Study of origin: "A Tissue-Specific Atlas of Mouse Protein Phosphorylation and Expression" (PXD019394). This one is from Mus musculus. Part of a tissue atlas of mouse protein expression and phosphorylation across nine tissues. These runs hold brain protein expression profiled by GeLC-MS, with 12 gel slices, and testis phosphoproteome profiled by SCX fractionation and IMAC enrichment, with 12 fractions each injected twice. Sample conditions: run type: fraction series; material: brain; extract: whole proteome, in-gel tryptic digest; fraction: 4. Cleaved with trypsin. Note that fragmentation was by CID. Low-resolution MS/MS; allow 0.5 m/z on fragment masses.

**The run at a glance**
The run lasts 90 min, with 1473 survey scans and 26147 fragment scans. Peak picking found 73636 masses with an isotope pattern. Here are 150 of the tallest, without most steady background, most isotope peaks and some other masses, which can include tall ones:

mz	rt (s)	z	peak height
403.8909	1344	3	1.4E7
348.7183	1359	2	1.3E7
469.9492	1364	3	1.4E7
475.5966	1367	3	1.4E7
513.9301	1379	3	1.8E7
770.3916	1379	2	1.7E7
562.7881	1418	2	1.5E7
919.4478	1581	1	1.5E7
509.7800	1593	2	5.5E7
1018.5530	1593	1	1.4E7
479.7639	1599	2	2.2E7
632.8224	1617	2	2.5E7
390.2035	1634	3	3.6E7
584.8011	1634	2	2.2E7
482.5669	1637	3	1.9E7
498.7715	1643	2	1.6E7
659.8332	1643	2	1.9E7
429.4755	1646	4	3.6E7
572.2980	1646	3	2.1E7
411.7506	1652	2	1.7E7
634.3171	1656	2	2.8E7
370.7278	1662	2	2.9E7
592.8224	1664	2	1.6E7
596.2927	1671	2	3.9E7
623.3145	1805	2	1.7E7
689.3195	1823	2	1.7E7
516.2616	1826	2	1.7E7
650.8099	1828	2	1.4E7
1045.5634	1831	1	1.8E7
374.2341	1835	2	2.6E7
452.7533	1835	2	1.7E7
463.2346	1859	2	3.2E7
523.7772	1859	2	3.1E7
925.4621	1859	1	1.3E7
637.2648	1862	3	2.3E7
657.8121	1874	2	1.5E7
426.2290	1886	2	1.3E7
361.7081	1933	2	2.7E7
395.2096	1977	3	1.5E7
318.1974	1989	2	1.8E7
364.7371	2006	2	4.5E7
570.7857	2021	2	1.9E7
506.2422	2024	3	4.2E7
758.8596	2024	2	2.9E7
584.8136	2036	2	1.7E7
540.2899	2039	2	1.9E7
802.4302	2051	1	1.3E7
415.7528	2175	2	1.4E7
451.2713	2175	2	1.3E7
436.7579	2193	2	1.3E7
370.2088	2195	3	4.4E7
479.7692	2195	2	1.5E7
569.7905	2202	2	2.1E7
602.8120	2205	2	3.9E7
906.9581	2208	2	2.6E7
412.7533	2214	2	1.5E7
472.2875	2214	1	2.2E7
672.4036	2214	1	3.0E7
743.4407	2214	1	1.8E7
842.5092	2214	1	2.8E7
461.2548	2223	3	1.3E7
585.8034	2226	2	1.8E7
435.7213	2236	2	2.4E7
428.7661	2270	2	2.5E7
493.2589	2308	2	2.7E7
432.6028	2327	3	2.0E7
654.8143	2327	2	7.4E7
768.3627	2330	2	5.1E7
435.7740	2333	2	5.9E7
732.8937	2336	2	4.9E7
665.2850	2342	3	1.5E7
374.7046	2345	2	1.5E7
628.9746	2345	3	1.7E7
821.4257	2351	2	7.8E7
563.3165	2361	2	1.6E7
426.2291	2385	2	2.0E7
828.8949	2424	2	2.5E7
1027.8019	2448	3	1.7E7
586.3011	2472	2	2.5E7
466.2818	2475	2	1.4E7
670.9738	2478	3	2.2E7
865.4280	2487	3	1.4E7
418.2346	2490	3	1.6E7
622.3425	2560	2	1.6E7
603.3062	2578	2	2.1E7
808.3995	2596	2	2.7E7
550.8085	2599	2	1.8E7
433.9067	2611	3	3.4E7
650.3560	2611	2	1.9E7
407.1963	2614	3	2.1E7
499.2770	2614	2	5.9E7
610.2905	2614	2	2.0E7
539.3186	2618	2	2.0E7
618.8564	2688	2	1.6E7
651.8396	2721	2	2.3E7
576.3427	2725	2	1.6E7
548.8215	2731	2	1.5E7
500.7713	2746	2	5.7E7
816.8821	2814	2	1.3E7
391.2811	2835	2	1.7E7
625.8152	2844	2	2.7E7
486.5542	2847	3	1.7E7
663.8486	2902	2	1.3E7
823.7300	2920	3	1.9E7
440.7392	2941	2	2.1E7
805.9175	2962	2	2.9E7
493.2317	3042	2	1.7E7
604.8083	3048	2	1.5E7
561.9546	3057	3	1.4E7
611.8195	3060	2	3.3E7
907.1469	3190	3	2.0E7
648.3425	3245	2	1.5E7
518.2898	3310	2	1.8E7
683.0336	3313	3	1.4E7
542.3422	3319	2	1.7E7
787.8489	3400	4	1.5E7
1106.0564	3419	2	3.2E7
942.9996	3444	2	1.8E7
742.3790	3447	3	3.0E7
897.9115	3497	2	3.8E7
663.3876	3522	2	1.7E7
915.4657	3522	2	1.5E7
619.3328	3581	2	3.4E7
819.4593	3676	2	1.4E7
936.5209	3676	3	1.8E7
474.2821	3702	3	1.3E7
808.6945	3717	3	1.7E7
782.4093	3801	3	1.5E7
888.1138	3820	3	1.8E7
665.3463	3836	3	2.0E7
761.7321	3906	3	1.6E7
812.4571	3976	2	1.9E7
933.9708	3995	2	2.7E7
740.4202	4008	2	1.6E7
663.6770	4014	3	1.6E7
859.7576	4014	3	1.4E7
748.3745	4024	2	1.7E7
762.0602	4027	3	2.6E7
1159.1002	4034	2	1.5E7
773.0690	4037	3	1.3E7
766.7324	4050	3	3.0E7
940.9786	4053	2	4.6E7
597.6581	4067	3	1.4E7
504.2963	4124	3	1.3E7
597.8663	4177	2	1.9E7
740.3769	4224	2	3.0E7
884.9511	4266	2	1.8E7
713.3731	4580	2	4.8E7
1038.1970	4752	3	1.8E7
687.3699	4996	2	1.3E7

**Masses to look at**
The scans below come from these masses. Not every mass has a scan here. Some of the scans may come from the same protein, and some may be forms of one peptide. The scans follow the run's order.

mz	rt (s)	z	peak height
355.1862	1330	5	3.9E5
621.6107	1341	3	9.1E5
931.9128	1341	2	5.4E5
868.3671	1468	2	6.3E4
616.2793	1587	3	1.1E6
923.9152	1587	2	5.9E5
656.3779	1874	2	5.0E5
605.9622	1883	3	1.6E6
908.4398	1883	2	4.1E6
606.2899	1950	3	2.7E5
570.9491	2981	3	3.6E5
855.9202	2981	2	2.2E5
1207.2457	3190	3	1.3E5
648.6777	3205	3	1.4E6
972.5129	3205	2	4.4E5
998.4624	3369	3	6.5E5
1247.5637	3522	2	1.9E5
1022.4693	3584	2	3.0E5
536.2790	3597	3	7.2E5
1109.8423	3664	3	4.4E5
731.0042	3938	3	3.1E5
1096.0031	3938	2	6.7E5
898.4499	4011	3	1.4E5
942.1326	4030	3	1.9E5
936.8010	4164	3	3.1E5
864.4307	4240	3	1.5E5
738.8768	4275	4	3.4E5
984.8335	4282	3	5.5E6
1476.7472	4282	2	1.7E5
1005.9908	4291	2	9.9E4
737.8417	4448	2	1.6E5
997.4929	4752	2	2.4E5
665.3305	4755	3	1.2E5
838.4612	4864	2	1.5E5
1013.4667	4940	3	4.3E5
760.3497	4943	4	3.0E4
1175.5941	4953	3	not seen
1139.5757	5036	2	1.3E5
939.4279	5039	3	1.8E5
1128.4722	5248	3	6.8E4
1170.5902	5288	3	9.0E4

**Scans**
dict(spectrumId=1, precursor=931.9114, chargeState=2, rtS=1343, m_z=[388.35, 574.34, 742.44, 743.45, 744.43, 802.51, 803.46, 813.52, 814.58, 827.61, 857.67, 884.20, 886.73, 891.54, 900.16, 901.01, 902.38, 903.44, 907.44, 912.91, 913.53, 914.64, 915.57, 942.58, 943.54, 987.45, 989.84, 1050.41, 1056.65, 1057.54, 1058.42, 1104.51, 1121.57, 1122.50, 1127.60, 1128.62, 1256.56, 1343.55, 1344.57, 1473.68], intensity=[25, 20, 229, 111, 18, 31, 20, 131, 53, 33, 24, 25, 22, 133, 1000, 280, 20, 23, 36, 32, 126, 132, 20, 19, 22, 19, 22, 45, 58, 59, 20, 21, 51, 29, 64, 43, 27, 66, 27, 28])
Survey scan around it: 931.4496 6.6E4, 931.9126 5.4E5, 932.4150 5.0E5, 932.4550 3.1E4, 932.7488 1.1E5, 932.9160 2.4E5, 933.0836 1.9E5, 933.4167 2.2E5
First choice: KM[+15.9949]DESEANEAPAGEAAAR 99%
Peak annotations: y8 742.44 | y9 813.52 | y8 isotope 743.45 | y14 1343.55 | y12 1127.60 | y11 1056.65 | y9 isotope 814.58 | b10 1121.57 | b9 1050.41 | y12 isotope 1128.62 | b10 isotope 1122.50 | y14 isotope 1344.57 | y13 1256.56 | y4 388.35 | b8-H2O 903.44 | b10-NH3 1104.51 | y6 574.34 | y10 942.58

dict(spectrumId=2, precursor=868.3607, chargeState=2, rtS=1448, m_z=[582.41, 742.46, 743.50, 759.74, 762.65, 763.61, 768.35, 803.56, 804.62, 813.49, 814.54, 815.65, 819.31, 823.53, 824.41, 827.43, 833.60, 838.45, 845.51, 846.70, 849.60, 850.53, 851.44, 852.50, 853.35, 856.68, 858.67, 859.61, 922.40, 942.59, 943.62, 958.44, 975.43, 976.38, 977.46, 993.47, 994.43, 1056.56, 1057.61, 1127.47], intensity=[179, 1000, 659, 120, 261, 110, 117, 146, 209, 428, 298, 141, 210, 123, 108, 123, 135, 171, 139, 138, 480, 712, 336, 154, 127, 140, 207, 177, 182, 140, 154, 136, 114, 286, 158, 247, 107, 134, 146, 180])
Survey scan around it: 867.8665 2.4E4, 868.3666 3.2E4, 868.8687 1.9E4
First choice: M[+15.9949]DESEANEAPAGEAAAR picked at isotope +1 80%
Peak annotations: y8 742.46 | y9 813.49 | b9-NH3 976.38 | b9 993.47 | b8 922.40 | y12 1127.47 | b9-NH3 isotope 977.46 | y10 942.59 | y11 1056.56 | b9-H2O 975.43 | b9 isotope 994.43

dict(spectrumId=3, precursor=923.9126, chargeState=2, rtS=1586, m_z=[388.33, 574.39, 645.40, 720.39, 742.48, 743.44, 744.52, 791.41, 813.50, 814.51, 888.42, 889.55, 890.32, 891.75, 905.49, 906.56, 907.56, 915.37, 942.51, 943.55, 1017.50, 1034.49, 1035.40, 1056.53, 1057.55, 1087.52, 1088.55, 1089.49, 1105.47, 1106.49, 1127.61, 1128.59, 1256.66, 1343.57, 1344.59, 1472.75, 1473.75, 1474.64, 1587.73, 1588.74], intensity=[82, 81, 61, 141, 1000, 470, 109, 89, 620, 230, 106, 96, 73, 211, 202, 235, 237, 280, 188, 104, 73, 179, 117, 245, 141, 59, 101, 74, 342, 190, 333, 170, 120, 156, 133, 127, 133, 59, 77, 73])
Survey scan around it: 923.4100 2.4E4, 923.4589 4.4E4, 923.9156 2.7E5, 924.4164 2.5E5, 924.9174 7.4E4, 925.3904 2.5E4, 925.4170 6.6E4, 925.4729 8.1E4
Relative to scan 1, this peptide measures about 16.00 Da lighter. Recurring here: scan 1's y6, y8, y9, y10, y11, y12, y13 and y14. Moved by the same mass: scan 1's b9 to 1034.49, b10 to 1105.47.
First choice: KMDESEANEAPAGEAAAR 99%
Peak annotations: y8 742.48 | y9 813.50 | y8 isotope 743.44 | b10 1105.47 | y12 1127.61 | y11 1056.53 | y9 isotope 814.51 | b8 905.49 | b10 isotope 1106.49 | y10 942.51 | b9 1034.49 | y12 isotope 1128.59 | y14 1343.57 | b6 720.39 | y11 isotope 1057.55 | y14 isotope 1344.59 | y15 isotope 1473.75 | y15 1472.75 | y13 1256.66 | b9 isotope 1035.40 | b8-NH3 888.42 | y10 isotope 943.55 | b10-NH3 1088.55 | b7 791.41 | y4 388.33 | y6 574.39 | y16 1587.73 | b10-NH3 isotope 1089.49 | y16 isotope 1588.74 | b9-NH3 1017.50 | y7 645.40 | b10-H2O 1087.52

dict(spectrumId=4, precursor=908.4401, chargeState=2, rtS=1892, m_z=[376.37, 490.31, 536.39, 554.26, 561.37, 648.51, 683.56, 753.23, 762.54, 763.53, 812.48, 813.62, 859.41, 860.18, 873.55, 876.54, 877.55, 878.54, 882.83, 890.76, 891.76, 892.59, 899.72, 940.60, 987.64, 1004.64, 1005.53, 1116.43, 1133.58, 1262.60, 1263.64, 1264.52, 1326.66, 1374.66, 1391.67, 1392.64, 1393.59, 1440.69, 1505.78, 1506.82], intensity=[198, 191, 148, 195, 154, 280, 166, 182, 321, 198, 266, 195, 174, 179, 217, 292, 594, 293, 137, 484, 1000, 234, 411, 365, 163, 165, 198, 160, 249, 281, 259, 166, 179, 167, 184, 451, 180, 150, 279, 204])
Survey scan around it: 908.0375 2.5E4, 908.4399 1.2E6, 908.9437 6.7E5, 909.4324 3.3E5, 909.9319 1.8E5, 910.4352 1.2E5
First choice: TPIIEEEQNNSANTQK 99%
Peak annotations: p-H2O^2+ 899.72 | b8 940.60 | y7 762.54 | y8 876.54 | y11 1262.60 | y6 648.51 | b7 812.48 | y11 isotope 1263.64 | y10 1133.58 | y7 isotope 763.53 | y3 376.37 | b5 554.26 | y4 490.31 | y12 1391.67 | y13^2+ 753.23 | b12 1326.66 | y8-NH3 859.41 | y12-NH3 1374.66 | b6 683.56 | y9 1004.64 | y5 561.37 | b13 1440.69 | b5-H2O 536.39

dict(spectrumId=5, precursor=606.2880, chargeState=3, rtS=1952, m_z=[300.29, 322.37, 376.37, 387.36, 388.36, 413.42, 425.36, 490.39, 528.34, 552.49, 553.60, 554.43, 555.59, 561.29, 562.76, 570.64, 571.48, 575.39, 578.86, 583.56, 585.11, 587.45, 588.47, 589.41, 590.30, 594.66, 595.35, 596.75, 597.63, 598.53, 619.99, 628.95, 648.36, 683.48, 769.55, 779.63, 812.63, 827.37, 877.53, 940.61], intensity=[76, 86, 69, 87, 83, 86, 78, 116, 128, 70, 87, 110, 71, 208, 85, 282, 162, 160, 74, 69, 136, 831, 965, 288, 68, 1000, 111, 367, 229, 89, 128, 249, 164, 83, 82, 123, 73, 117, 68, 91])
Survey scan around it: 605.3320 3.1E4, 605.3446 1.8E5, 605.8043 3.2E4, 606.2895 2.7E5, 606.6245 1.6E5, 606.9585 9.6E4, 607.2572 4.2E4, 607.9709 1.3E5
Compared with scan 4, the neutral mass is about 0.98 Da heavier. Recurring here: scan 4's b5, b6, b7, b8, y3, y4, y5 and y6.
First choice: TPIIEEEQN[+0.9840]NSANTQK 70% / TPIIEEEQNN[+0.9840]SANTQK 15% / TPIIEEEQ[+0.9840]NNSANTQK 5%
These differ only in where the modification sits.
Peak annotations for the leading candidate: b11^2+ 628.95 | y5 561.29 | y6 648.36 | b9^2+ 528.34 | b11-H2O^2+ 619.99 | y4 490.39 | b5 554.43 | b8 940.61 | b6 683.48 | b4 425.36 | b7 812.63 | y3 376.37 | y8 877.53

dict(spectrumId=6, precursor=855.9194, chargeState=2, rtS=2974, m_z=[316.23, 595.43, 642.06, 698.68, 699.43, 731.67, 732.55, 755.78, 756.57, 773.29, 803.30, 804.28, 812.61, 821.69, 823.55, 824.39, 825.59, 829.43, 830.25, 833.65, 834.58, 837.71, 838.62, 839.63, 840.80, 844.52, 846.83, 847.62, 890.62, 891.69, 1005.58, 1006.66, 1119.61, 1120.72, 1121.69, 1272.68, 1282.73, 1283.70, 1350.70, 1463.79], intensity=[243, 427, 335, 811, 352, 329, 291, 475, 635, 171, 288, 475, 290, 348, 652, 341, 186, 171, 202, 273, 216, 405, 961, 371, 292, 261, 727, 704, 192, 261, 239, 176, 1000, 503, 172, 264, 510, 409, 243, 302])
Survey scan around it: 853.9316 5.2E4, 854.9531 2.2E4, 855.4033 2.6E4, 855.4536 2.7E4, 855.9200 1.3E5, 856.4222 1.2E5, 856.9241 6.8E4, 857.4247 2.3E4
First choice: SLDLYNDSAHYALTK 99%
Peak annotations: y10 1119.61 | y12^2+ 698.68 | p-H2O^2+ 846.83 | y11 1282.73 | y10 isotope 1120.72 | y5 595.43 | y11 isotope 1283.70 | y11^2+ 642.06 | b13 1463.79 | y14^2+ 812.61 | b3 316.23 | b12 1350.70 | y9 1005.58 | y8 890.62 | y9 isotope 1006.66

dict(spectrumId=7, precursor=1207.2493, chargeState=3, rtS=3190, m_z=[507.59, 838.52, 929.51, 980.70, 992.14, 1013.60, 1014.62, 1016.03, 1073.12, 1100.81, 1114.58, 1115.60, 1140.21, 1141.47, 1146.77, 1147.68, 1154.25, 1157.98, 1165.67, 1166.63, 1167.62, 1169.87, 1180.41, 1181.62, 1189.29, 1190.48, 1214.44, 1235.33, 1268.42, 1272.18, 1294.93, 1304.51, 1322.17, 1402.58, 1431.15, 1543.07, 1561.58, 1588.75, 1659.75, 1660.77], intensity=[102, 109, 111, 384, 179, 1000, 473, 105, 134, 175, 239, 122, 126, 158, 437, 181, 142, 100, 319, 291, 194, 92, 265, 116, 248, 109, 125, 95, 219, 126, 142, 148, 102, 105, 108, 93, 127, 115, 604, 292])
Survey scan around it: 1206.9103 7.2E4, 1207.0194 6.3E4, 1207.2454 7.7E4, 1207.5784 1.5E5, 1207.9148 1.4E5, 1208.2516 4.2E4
First choice: VGIVEPSSATSGDSDDAAPSSSSILSSTPPSASTSPAAK picked at isotope +1 60%
Peak annotations: y11 1013.60 | b18 1659.75 | y11 isotope 1014.62 | y21^2+ 980.70 | b25^2+ 1165.67 | b18 isotope 1660.77 | y12 1114.58 | y34^2+ 1561.58 | y12 isotope 1115.60 | b17 1588.75 | y22^2+ 1016.03 | b15 1402.58 | y11^2+ 507.59

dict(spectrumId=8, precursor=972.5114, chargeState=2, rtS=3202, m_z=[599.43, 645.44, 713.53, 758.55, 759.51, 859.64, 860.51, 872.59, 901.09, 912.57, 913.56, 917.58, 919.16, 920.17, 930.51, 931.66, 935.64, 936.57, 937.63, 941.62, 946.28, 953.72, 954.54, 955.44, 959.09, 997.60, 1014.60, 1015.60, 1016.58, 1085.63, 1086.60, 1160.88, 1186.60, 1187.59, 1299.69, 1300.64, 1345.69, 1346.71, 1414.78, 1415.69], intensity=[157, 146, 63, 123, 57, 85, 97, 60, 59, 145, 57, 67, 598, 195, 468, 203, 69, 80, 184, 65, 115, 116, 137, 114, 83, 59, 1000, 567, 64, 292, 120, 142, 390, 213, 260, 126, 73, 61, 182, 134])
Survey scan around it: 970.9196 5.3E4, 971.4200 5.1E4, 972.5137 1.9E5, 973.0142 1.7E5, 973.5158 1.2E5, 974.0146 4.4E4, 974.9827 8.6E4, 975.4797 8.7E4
First choice: KSQSVDITAPGFNPLGGAGK 90%
Peak annotations: y11 1014.60 | y11 isotope 1015.60 | b9 930.51 | y13 1186.60 | y12 1085.63 | y14 1299.69 | y13 isotope 1187.59 | b9 isotope 931.66 | y15 1414.78 | y7 599.43 | b6 645.44 | b9-H2O 912.57 | y15 isotope 1415.69 | y14 isotope 1300.64 | b7 758.55 | y12 isotope 1086.60 | y9 860.51 | b8 859.64 | b13 1345.69 | y10 917.58 | y8 713.53 | b13 isotope 1346.71 | y11-NH3 997.60 | b7 isotope 759.51

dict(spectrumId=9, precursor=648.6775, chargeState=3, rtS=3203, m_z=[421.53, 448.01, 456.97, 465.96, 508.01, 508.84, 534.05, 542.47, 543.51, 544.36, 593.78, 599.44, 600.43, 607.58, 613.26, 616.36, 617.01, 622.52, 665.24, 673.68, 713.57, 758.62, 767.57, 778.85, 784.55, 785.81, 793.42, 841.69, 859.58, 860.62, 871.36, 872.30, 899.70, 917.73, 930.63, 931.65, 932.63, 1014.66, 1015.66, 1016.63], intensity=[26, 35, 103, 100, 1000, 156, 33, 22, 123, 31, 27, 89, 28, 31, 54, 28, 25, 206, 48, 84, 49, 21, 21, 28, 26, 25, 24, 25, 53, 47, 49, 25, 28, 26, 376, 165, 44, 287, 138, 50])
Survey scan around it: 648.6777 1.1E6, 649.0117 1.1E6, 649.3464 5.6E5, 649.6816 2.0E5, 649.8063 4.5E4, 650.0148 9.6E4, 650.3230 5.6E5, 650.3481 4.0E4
The same neutral mass as scan 8, in a different charge state and at about the same time. Recurring here: scan 8's b7, b8, b9, y7, y8, y10 and y11.
First choice: KSQSVDITAPGFNPLGGAGK 99%
Peak annotations: y11^2+ 508.01 | b9 930.63 | y11 1014.66 | b9 isotope 931.65 | y11 isotope 1015.66 | y12^2+ 543.51 | b9-H2O^2+ 456.97 | b9^2+ 465.96 | y7 599.44 | b13^2+ 673.68 | b8 859.58 | y8 713.57 | y7 isotope 600.43 | b12^2+ 616.36 | y10 917.73 | b7 758.62

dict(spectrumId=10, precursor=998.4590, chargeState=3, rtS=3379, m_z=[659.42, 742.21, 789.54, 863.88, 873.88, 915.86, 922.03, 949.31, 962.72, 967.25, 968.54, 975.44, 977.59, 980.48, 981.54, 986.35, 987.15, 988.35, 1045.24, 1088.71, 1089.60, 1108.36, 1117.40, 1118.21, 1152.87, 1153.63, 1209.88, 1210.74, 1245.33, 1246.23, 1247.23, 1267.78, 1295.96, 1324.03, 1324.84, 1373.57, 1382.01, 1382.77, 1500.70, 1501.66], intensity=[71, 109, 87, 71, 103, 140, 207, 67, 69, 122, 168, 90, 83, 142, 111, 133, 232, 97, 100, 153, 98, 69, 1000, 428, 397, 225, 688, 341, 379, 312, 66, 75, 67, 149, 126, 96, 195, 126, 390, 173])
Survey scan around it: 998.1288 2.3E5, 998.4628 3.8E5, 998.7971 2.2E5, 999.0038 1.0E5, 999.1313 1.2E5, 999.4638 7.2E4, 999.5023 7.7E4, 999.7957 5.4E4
First choice: TEDGTAN[+0.9840]AGSDYEFTEGTVIFKPGETQK 40% / TEDGTANAGSDYEFTEGTVIFKPGETQK picked at isotope +1 20%
Either deamidation, or the instrument picked a heavier isotope.
Peak annotations for the leading candidate: y20^2+ 1117.40 | y22^2+ 1209.88 | y21^2+ 1152.87 | b24^2+ 1245.33 | y26^3+ 922.03 | y26^2+ 1382.01 | y19^2+ 1088.71 | b17^2+ 873.88 | y18^2+ 1045.24 | y6 659.42 | y24^2+ 1295.96

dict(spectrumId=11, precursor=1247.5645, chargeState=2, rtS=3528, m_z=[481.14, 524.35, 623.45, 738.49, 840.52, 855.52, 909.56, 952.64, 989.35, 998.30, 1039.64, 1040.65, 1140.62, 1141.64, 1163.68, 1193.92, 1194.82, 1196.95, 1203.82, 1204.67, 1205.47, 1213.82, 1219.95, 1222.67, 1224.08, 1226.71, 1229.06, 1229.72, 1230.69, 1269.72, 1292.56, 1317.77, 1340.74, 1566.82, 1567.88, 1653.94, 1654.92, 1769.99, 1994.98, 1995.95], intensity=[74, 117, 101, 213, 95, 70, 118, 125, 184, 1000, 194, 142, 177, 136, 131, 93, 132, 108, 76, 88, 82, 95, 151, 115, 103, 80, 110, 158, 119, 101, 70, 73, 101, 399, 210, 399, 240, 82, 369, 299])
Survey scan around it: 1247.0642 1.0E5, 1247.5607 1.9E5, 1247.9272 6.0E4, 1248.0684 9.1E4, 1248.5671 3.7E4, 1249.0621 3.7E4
First choice: EPSGQPEDSPEAETSTLDVFTEK picked at isotope +1 99%
Peak annotations: y18^2+ 998.30 | y14 1566.82 | y15 1653.94 | y18 1994.98 | y18 isotope 1995.95 | y15 isotope 1654.92 | y6 738.49 | y14 isotope 1567.88 | y9 1039.64 | y10 1140.62 | y9 isotope 1040.65 | y10 isotope 1141.64 | y8 952.64 | b9-H2O 909.56 | y4 524.35 | y11 1269.72 | y5 623.45 | y12 1340.74 | b8 840.52 | b5-H2O 481.14

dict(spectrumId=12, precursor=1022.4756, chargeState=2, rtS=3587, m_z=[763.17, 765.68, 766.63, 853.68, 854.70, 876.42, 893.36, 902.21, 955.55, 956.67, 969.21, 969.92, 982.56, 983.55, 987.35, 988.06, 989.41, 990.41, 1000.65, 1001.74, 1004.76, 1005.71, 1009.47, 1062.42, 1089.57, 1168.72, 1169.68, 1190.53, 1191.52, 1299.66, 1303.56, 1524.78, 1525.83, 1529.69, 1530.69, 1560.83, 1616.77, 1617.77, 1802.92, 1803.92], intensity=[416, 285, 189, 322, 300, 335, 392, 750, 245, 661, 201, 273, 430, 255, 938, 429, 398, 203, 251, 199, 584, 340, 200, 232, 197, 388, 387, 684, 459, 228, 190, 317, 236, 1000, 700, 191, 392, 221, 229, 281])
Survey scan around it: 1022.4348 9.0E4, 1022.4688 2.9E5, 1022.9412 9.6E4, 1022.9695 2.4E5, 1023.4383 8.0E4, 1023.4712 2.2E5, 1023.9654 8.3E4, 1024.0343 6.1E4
First choice: IQWSPEIYAEDSGEYTR 75%
Peak annotations: y13 1529.69 | y15^2+ 902.21 | y13 isotope 1530.69 | y10 1190.53 | y10 isotope 1191.52 | y14 1616.77 | y13^2+ 765.68 | y15 isotope 1803.92 | b8-NH3 1000.65 | y15 1802.92 | y14 isotope 1617.77 | y9-H2O 1009.47 | b8-NH3 isotope 1001.74 | y11 1303.56

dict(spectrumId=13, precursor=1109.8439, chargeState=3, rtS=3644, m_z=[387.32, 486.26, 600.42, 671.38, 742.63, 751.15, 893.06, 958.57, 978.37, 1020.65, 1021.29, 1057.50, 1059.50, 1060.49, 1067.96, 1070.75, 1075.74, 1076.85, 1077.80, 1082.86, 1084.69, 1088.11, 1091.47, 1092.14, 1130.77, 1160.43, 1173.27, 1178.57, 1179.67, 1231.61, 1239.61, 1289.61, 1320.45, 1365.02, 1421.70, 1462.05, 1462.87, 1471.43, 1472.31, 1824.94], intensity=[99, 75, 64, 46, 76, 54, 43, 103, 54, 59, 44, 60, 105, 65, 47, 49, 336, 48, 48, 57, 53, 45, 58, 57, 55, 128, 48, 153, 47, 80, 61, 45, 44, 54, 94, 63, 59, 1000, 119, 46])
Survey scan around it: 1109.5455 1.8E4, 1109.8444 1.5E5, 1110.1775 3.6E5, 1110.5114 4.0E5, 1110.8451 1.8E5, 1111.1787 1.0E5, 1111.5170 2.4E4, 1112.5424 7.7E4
First choice: SSDASSESVQTVSQM[+15.9949]EVQSLTATSEAANVPDR 90%
Peak annotations: b29^2+ 1471.43 | y20^2+ 1075.74 | b12 1178.57 | b12-H2O 1160.43 | y10 1059.50 | y9 958.57 | y3 387.32 | b28^2+ 1421.70 | y12 1231.61 | y7 742.63 | y4 486.26 | y10 isotope 1060.49 | y5 600.42 | y23^2+ 1239.61 | y11 1130.77 | b27^2+ 1365.02 | b8 751.15 | b10 978.37 | b12 isotope 1179.67 | y6 671.38

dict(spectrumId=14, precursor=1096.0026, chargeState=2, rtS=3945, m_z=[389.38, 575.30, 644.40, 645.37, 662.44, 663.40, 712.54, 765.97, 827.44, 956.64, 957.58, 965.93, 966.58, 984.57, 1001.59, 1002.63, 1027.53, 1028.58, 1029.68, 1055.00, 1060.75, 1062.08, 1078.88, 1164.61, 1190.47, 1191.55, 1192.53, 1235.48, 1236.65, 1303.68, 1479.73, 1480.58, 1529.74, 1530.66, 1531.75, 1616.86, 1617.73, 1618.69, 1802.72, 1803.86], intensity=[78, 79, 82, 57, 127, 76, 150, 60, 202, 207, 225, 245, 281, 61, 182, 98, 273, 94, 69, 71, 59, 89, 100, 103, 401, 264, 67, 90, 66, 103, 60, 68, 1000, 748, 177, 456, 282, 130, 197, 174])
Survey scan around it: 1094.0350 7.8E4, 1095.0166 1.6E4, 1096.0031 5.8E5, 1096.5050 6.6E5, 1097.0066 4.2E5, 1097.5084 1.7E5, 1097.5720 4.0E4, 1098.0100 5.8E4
First choice: FIQWSPEIYAEDSGEYTR 99%
Peak annotations: y13 1529.74 | y13 isotope 1530.66 | y14 1616.86 | y10 1190.47 | y14 isotope 1617.73 | y9 1027.53 | y10 isotope 1191.55 | y16^2+ 965.93 | y8 956.64 | y7 827.44 | y15 1802.72 | b8 1001.59 | y15 isotope 1803.86 | y6 712.54 | b5 662.44 | y11 1303.68 | b9 1164.61 | b8 isotope 1002.63 | y9 isotope 1028.58 | b5-H2O 644.40 | b4 575.30 | b3 389.38 | b12 isotope 1480.58 | b8-NH3 984.57 | b12 1479.73

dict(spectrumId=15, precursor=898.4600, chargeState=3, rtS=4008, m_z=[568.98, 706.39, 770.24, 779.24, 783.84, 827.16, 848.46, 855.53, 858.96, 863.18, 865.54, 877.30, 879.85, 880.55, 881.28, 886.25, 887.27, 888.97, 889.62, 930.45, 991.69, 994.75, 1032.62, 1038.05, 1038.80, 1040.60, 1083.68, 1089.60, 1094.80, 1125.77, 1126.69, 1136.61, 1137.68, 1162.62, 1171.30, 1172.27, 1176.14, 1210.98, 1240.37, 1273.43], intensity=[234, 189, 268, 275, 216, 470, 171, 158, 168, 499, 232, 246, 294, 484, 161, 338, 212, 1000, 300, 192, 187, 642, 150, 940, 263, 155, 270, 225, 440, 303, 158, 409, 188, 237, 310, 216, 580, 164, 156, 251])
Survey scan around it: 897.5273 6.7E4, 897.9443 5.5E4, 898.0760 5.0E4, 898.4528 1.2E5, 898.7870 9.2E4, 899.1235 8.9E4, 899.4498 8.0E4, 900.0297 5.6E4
First choice: ITQYISGANC[+57.0215]AHQLPIAEAMLTYK 90%
Peak annotations: y19^2+ 1038.05 | y18^2+ 994.75 | y21^2+ 1176.14 | y22^3+ 827.16 | y20^2+ 1094.80 | y10 1136.61 | b14^2+ 779.24 | b11-NH3 1162.62 | y10^2+ 568.98 | y16^2+ or b9-H2O 930.45 | b6 706.39 | y10 isotope 1137.68 | y7 855.53 | y22^2+ 1240.37

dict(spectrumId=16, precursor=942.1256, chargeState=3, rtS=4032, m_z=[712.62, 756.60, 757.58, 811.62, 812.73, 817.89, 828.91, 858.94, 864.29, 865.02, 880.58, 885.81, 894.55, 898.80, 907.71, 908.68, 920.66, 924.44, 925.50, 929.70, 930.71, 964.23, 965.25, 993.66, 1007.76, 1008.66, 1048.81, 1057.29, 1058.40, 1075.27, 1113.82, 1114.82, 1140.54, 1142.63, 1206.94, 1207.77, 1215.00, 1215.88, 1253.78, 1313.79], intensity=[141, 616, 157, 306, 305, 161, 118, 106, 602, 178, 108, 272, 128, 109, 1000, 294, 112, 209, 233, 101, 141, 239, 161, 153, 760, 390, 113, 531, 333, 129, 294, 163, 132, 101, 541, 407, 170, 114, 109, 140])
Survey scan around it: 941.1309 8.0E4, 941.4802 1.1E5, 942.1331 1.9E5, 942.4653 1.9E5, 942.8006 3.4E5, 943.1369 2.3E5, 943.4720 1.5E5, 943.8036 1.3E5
First choice: VAEIWIVSLSSQPIDHEDSAM[+15.9949]QAGPK 90%
Peak annotations: y17^2+ 907.71 | y19^2+ 1007.76 | y14^2+ 756.60 | y16^2+ 864.29 | y22^2+ 1206.94 | y20^2+ 1057.29 | y21^2+ 1113.82 | y18^2+ 964.23 | b9-H2O 993.66 | b12 1313.79 | y9 920.66 | b23-H2O^2+ 1253.78 | b8-H2O 880.58

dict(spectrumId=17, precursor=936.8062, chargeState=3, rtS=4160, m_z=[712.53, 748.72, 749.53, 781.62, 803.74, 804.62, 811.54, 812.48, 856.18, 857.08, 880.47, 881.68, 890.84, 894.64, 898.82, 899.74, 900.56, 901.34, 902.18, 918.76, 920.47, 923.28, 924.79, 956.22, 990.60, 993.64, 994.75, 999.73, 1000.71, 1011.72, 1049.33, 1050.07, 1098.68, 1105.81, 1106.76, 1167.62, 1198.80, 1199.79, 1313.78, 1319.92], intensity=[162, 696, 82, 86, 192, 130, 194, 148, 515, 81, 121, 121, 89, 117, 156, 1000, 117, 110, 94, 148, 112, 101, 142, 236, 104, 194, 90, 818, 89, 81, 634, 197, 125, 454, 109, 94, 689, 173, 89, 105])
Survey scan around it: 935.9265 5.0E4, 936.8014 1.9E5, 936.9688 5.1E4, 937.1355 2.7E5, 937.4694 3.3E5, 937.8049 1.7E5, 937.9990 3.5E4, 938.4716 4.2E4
Against scan 16, the neutral mass is about 15.96 Da lighter. Recurring here: that scan's b12. Moved by the same mass, divided by the ion's charge: scan 16's y14^2+ to 748.72, y16^2+ to 856.18, y17^2+ to 899.74, y18^2+ to 956.22, y19^2+ to 999.73.
First choice: VAEIWIVSLSSQPIDHEDSAMQAGPK 90%
Peak annotations: y17^2+ 899.74 | y19^2+ 999.73 | y14^2+ 748.72 | y22^2+ 1198.80 | y20^2+ 1049.33 | y16^2+ 856.18 | y21^2+ 1105.81 | y18^2+ 956.22 | b9-H2O 993.64 | b7 811.54 | b6 712.53 | b10 1098.68 | y24^2+ 1319.92 | b11-H2O 1167.62 | b9-H2O isotope 994.75 | b12 1313.78 | b9 1011.72

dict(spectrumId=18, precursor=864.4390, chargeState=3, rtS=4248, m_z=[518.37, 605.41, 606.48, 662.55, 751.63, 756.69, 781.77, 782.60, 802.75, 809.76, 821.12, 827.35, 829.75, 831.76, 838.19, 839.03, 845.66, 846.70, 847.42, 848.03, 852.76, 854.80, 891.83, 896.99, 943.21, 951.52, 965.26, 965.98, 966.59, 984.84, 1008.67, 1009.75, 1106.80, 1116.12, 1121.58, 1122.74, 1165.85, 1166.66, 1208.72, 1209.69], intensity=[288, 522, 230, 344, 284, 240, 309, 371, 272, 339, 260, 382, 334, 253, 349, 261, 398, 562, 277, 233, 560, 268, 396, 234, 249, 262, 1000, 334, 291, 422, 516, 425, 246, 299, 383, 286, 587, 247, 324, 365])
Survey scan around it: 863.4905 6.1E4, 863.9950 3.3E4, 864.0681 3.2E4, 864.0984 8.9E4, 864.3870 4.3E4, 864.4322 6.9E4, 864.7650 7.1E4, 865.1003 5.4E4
First choice: no reliable match

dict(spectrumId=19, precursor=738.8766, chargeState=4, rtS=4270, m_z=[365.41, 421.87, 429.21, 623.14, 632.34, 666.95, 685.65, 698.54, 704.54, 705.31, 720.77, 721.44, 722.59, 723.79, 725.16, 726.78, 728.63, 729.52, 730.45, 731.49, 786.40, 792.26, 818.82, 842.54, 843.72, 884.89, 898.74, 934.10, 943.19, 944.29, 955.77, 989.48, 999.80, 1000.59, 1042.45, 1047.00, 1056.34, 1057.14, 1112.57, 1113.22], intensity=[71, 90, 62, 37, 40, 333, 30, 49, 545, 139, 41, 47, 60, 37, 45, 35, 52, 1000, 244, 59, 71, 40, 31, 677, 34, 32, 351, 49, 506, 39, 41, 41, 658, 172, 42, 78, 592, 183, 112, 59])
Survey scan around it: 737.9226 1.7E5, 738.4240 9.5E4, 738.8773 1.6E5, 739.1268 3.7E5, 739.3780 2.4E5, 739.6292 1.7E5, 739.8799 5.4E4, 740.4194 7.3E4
First choice: ADLEPESFRPNLSDPSELLLPDQIEK 90%
Peak annotations: y6 729.52 | y7 842.54 | b18^2+ 999.80 | b19^2+ 1056.34 | b17^2+ 943.19 | y6 isotope 730.45 | b20^2+ 1112.57 | y7^2+ 421.87 | b14^2+ 786.40 | y6^2+ 365.41 | b4 429.21 | y5 632.34 | y7 isotope 843.72

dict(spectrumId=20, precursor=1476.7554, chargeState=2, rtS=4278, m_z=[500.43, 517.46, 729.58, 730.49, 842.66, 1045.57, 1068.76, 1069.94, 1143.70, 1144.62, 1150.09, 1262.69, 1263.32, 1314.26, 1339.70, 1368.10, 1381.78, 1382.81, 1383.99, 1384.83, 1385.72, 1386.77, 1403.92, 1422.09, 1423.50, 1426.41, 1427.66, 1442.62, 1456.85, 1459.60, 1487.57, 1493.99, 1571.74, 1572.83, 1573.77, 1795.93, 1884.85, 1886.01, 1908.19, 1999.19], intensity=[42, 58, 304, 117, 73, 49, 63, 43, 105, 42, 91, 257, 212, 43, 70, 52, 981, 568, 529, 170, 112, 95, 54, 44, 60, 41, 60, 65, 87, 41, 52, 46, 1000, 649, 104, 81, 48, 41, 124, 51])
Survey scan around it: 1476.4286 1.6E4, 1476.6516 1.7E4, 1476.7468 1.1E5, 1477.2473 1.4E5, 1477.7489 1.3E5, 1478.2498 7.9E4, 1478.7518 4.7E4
First choice: ADLEPESFRPNLSDPSELLLPDQIEK 90%
Peak annotations: b14 1571.74 | y12 1381.78 | b14 isotope 1572.83 | y12 isotope 1382.81 | y6 729.58 | y22^2+ 1262.69 | y17 1908.19 | y6 isotope 730.49 | y20^2+ 1150.09 | b13 1456.85 | y7 842.66 | y9 1068.76 | y4 517.46 | b25^2+ 1403.92 | b9 1045.57 | b17 1884.85 | y9 isotope 1069.94 | y4-NH3 500.43 | b17 isotope 1886.01

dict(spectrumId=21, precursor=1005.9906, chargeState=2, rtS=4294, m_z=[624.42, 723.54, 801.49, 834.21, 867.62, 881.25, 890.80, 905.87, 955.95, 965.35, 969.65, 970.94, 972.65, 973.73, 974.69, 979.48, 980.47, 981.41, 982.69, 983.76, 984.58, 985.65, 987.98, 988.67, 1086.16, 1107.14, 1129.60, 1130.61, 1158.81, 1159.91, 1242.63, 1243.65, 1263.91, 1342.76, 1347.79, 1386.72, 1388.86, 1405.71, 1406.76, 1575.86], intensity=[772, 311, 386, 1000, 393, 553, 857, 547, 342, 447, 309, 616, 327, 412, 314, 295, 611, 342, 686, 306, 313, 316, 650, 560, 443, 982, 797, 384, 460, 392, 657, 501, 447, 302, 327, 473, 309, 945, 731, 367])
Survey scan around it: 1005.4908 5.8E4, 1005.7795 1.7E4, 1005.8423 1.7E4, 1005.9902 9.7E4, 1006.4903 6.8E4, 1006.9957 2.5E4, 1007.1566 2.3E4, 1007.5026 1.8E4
First choice: VMGFGLYLM[+15.9949]DGSVSNIYK picked at isotope +1 99%
Peak annotations: y12 1405.71 | y16^2+ 890.80 | y10 1129.60 | y5 624.42 | y12 isotope 1406.76 | y9 982.69 | y11 1242.63 | y11 isotope 1243.65 | b13 1386.72 | y8 867.62 | y10 isotope 1130.61 | y14 1575.86 | y17^2+ 955.95 | y6 723.54 | y9 isotope 983.76

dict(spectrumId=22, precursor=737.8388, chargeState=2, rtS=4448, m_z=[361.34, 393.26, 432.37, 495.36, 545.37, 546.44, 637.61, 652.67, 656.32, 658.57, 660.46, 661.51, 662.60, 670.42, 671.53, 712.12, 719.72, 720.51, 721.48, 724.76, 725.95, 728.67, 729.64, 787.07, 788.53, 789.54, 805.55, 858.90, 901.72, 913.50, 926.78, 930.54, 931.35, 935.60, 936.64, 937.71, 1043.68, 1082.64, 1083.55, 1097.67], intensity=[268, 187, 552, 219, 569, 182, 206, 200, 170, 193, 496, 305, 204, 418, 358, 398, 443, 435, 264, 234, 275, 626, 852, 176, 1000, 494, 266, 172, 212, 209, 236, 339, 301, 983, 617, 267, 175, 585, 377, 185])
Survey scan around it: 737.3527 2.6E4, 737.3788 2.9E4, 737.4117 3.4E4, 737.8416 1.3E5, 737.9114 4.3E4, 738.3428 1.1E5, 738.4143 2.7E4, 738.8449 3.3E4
First choice: YN[+0.9840]NFFQDLAWR 50% / YNN[+0.9840]FFQDLAWR 45%
These differ only in where the modification sits.
Peak annotations for the leading candidate: y6 788.53 | y7 935.60 | p-H2O^2+ 728.67 | y7 isotope 936.64 | y8 1082.64 | y4 545.37 | y3 432.37 | y5 660.46 | y6 isotope 789.54 | y8 isotope 1083.55 | b7 930.54 | y2 361.34 | b7-NH3 913.50 | b3 393.26 | y4 isotope 546.44 | b8 1043.68 | y10^2+ 656.32

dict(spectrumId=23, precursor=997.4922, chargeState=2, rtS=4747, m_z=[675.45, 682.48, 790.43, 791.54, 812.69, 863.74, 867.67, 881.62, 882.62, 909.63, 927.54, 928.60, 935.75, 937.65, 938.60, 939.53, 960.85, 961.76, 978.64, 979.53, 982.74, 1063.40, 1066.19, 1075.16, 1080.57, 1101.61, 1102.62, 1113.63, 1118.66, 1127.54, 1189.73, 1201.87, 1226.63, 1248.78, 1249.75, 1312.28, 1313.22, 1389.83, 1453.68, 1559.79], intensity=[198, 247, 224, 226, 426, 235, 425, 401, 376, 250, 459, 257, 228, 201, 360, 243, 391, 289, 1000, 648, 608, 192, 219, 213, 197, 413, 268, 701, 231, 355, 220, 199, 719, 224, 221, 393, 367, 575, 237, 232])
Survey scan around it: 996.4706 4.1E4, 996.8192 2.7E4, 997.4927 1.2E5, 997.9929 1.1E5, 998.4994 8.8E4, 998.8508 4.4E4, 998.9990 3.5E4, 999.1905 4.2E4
First choice: VMGFGLYLMDGSVSNIYK 90%
Peak annotations: y11 1226.63 | y10 1113.63 | y9 982.74 | y12 1389.83 | y8 867.67 | b8 881.62 | b10 1127.54 | b8-H2O 863.74 | y14 1559.79

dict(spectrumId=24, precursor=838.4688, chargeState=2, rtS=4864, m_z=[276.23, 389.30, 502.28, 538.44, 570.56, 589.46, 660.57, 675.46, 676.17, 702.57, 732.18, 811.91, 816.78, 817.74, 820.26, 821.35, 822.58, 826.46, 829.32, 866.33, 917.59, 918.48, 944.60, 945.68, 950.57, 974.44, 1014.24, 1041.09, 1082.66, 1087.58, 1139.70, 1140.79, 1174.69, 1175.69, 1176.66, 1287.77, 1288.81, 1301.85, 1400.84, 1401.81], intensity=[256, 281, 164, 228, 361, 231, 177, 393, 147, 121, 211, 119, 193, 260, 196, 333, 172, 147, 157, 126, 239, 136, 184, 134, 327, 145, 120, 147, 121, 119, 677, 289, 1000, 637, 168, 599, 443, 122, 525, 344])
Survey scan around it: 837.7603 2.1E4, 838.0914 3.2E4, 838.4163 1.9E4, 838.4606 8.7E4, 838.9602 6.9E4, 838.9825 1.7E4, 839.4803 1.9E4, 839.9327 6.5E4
First choice: FQILN[+0.9840]DEIITILDK 95%
Peak annotations: y10 1174.69 | y10 isotope 1175.69 | y11 1287.77 | y12 1400.84 | y11 isotope 1288.81 | y12 isotope 1401.81 | b3 389.30 | b2 276.23 | y5 589.46 | y8 944.60 | b4 502.28 | p-H2O^2+ 829.32 | b8 974.44 | y8 isotope 945.68 | b11 1301.85 | y6 702.57 | b9 1087.58

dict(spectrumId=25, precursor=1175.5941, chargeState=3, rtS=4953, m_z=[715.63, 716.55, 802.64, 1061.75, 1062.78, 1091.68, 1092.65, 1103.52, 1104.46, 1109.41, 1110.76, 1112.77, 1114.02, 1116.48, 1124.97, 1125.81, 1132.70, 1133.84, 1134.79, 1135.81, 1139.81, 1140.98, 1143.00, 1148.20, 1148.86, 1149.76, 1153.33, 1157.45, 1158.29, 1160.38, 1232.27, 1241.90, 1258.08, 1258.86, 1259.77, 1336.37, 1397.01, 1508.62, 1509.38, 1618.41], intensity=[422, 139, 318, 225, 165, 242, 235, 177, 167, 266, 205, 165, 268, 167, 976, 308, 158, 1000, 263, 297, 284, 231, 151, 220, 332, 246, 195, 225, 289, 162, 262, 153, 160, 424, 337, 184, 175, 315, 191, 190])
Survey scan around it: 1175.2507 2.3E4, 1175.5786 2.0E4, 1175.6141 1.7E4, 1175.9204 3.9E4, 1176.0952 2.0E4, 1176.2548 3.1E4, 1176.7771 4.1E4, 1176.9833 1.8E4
First choice: LGLPGAPGALNTPVPM[+15.9949]NLFATWEVDGSSPSC[+57.0215]VPR picked at isotope +1 40% / LGLPGAPGALNTPVPM[+15.9949]N[+0.9840]LFATWEVDGSSPSC[+57.0215]VPR 20%
Either deamidation, or the instrument picked a heavier isotope.
Peak annotations for the leading candidate: y20^2+ 1133.84 | y20-H2O^2+ 1124.97 | b14 1258.86 | y6 715.63 | b14 isotope 1259.77 | y7 802.64 | y28^2+ 1508.62 | b22-H2O^2+ 1109.41 | y10 1061.75 | b14-NH3 1241.90 | y6 isotope 716.55

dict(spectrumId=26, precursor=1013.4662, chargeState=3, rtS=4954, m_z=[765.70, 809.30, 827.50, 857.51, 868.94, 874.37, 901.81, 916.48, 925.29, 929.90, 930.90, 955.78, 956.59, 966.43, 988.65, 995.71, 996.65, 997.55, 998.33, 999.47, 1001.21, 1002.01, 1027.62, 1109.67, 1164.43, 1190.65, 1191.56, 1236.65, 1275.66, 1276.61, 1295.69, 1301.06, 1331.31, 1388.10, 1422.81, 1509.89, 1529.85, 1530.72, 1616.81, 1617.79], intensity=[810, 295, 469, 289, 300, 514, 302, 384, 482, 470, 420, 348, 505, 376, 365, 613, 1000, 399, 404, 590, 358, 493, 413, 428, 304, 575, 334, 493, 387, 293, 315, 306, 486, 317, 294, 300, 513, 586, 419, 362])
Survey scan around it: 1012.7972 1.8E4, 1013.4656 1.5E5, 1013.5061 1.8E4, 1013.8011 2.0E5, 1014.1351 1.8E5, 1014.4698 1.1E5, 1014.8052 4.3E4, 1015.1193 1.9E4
Compared with scan 14, this peptide measures about 847.39 Da heavier. Shared peaks include scan 14's y7, y8, y9, y10, y13 and y14. Moved by the same mass: that scan's b4 to 1422.81 (b11 here), b5 to 1509.89 (b12 here).
First choice: TDHLYAFFIQWSPEIYAEDSGEYTR 90%
Peak annotations: y13^2+ 765.70 | b8 995.71 | y13 isotope 1530.72 | y10 1190.65 | y13 1529.85 | y8 956.59 | b15^2+ 925.29 | y7 827.50 | y14 1616.81 | y9 1027.62 | y14 isotope 1617.79 | y10 isotope 1191.56 | b22^2+ 1301.06 | b19^2+ 1164.43 | b12 1509.89 | y14^2+ 809.30 | b11 1422.81

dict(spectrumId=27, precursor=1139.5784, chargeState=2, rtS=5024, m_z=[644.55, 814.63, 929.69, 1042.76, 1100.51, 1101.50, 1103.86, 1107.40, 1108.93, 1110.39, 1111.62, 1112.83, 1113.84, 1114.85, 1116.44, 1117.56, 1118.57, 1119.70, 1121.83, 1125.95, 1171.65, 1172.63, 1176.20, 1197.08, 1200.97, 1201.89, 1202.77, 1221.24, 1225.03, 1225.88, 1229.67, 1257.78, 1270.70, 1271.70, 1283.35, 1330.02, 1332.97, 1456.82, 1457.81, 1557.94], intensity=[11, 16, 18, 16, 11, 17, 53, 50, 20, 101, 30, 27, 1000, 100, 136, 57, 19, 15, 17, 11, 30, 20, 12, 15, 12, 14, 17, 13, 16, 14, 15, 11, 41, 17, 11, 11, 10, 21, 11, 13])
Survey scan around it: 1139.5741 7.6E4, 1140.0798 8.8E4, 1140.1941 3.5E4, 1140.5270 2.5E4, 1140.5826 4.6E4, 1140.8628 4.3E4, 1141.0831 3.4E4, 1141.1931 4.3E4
First choice: FESEDLTSVVELDGLLEINR 90%
Peak annotations: b10 1107.40 | y11 1270.70 | y10 1171.65 | y13 1456.82 | y10 isotope 1172.63 | y11 isotope 1271.70 | y13 isotope 1457.81

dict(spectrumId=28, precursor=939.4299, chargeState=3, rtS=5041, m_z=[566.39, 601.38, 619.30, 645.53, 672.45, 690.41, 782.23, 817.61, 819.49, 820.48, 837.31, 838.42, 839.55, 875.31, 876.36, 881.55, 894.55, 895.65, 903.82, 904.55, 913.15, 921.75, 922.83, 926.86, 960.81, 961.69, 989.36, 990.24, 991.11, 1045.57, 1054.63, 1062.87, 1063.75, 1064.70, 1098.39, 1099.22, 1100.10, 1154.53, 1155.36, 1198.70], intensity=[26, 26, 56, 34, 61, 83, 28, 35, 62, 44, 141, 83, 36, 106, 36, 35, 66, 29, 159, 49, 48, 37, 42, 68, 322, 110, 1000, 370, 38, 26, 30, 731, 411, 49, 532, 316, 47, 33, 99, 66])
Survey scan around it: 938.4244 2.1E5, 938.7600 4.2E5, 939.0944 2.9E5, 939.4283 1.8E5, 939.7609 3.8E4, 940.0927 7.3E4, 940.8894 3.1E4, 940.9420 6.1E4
First choice: GDMDSLAFGGGGGEFALWLDGDLYHGR picked at isotope +3 90%
Peak annotations: y19^2+ 989.36 | y20^2+ 1062.87 | y21^2+ 1098.39 | y18^2+ 960.81 | y16^2+ 903.82 | b8 837.31 | y15^2+ or y25-H2O^3+ 875.31 | b7 690.41 | b8 isotope 838.42 | b8-H2O 819.49 | b6 619.30 | y7 817.61 | y5 645.53 | y13^2+ 782.23 | y9 1045.57 | b6-H2O 601.38

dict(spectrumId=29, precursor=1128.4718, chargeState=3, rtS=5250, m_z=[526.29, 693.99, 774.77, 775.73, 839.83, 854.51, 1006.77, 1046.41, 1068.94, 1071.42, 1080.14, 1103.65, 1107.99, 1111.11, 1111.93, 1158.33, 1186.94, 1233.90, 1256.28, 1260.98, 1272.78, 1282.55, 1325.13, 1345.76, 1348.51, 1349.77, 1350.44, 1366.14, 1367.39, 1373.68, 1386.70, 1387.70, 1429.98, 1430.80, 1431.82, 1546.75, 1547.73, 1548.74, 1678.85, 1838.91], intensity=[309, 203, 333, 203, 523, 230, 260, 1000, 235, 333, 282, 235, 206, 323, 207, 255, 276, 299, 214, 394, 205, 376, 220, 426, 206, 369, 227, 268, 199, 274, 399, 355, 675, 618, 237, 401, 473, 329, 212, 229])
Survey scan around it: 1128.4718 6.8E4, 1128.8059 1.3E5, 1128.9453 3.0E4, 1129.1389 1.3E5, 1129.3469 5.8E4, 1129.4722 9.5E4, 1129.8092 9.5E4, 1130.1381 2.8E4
First choice: TDPLVQEN[+0.9840]GC[+57.0215]EEYGIMC[+57.0215]PMEEVMSAAMYK 25%
Peak annotations: y24^2+ 1429.98 | y14^2+ 839.83 | y13 isotope 1547.73 | y13 1546.75 | y12 1386.70 | y12 isotope 1387.70 | b5 526.29 | b21-H2O^2+ 1233.90 | b12 1373.68 | y10 1158.33 | b23-H2O^2+ 1348.51 | y12^2+ 693.99

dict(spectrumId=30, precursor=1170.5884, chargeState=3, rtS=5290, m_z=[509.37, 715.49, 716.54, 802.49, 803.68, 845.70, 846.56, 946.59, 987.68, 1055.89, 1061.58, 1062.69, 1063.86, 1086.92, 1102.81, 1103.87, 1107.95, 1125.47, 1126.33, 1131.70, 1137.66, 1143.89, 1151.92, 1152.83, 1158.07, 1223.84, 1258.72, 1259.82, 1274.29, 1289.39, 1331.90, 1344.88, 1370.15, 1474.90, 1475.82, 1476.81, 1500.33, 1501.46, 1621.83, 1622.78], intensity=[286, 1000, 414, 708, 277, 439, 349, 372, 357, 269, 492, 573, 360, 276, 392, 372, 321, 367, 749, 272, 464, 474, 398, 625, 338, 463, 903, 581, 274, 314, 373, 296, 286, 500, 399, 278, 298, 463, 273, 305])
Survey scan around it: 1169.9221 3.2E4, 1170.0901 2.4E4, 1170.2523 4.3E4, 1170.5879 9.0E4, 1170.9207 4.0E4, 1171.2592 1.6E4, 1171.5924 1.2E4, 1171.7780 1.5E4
First choice: LGLPGAPGALNTPVPMNLFATWEVDGSSPSC[+57.0215]VPR picked at isotope +2 85%
Peak annotations: y6 715.49 | b14 1258.72 | y7 802.49 | b14 isotope 1259.82 | b12 1062.69 | y10 1061.58 | y22^2+ 1223.84 | y6 isotope 716.54 | y9 946.59 | y20^2+ 1125.47 | b12 isotope 1063.86 | y28^2+ 1500.33 | b27-H2O^2+ 1344.88 | b6 509.37 | y7 isotope 803.68 | y23^2+ 1274.29 | a13 1131.70

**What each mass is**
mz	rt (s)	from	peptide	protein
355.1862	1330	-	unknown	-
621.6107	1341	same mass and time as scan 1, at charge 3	KM[+15.9949]DESEANEAPAGEAAAR	Oxr1
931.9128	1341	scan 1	KM[+15.9949]DESEANEAPAGEAAAR	Oxr1
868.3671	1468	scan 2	M[+15.9949]DESEANEAPAGEAAAR picked at isotope +1 (uncertain)	Oxr1, if the peptide is right
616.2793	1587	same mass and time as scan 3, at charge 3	KMDESEANEAPAGEAAAR	Oxr1
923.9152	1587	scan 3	KMDESEANEAPAGEAAAR	Oxr1
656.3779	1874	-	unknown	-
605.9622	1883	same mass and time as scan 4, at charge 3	TPIIEEEQNNSANTQK	Oxr1
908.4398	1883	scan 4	TPIIEEEQNNSANTQK	Oxr1
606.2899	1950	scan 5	TPIIEEEQN[+0.9840]NSANTQK (site uncertain)	Oxr1
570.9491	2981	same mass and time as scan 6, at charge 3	SLDLYNDSAHYALTK	Cyfip1
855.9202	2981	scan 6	SLDLYNDSAHYALTK	Cyfip1
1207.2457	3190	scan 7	VGIVEPSSATSGDSDDAAPSSSSILSSTPPSASTSPAAK picked at isotope +1 (uncertain)	Pacs2, if the peptide is right
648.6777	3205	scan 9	KSQSVDITAPGFNPLGGAGK	Oxr1
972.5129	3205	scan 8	KSQSVDITAPGFNPLGGAGK	Oxr1
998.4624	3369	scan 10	TEDGTAN[+0.9840]AGSDYEFTEGTVIFKPGETQK (only a guess)	a variant or close relative of Slc8a1, if the peptide is right
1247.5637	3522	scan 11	EPSGQPEDSPEAETSTLDVFTEK picked at isotope +1	Pacs2
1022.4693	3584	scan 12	IQWSPEIYAEDSGEYTR (uncertain)	Oxr1, if the peptide is right
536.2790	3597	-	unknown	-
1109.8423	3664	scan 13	SSDASSESVQTVSQM[+15.9949]EVQSLTATSEAANVPDR	Oxr1
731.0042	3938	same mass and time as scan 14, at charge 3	FIQWSPEIYAEDSGEYTR	Oxr1
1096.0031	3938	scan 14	FIQWSPEIYAEDSGEYTR	Oxr1
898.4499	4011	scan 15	ITQYISGANC[+57.0215]AHQLPIAEAMLTYK	Pacs2
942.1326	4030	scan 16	VAEIWIVSLSSQPIDHEDSAM[+15.9949]QAGPK	Pacs2
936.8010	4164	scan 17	VAEIWIVSLSSQPIDHEDSAMQAGPK	Pacs2
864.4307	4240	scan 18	unknown	-
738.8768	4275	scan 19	ADLEPESFRPNLSDPSELLLPDQIEK	Oxr1
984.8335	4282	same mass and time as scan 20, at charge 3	ADLEPESFRPNLSDPSELLLPDQIEK	Oxr1
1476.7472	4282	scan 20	ADLEPESFRPNLSDPSELLLPDQIEK	Oxr1
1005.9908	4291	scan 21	VMGFGLYLM[+15.9949]DGSVSNIYK picked at isotope +1	Cyfip1
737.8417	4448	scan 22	YN[+0.9840]NFFQDLAWR (site uncertain)	Pacs2
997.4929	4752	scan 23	VMGFGLYLMDGSVSNIYK	Cyfip1
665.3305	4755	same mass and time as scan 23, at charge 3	VMGFGLYLMDGSVSNIYK	Cyfip1
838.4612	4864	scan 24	FQILN[+0.9840]DEIITILDK	Cyfip1
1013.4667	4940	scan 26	TDHLYAFFIQWSPEIYAEDSGEYTR	Oxr1
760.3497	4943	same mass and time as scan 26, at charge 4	TDHLYAFFIQWSPEIYAEDSGEYTR	Oxr1
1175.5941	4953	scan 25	LGLPGAPGALNTPVPM[+15.9949]NLFATWEVDGSSPSC[+57.0215]VPR picked at isotope +1 (only a guess)	Pacs2, if the peptide is right
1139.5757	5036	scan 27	FESEDLTSVVELDGLLEINR	Cyfip1
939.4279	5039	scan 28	GDMDSLAFGGGGGEFALWLDGDLYHGR picked at isotope +3	Oxr1
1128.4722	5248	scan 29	TDPLVQEN[+0.9840]GC[+57.0215]EEYGIMC[+57.0215]PMEEVMSAAMYK (only a guess)	Oxr1, if the peptide is right
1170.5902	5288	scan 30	LGLPGAPGALNTPVPMNLFATWEVDGSSPSC[+57.0215]VPR picked at isotope +2	Pacs2

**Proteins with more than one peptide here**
- Scans 1, 3, 4, 5, 8, 9, 13, 14, 19, 20, 26 and 28: 8 peptides of Oxidation resistance protein 1 (Oxr1, Q4KMM3). These scans cover residues 12-31, 44-59, 362-393, 592-616, 625-642, 689-714 and 811-837 of its 866 residues. Scans 2, 12 and 29 may belong here too.
- Scans 6, 21, 23, 24 and 27: 4 peptides of Cytoplasmic FMR1-interacting protein 1 (Cyfip1, Q7TMB8). These scans cover residues 266-283, 667-681, 787-806 and 1211-1224 of its 1253 residues.
- Scans 11, 15, 16, 17, 22 and 30: 5 peptides of Phosphofurin acidic cluster sorting protein 2 (Pacs2, Q3V3Q7). These scans cover residues 7-40, 136-161, 353-375, 576-586 and 608-631 of its 862 residues. Scans 7 and 25 may belong here too.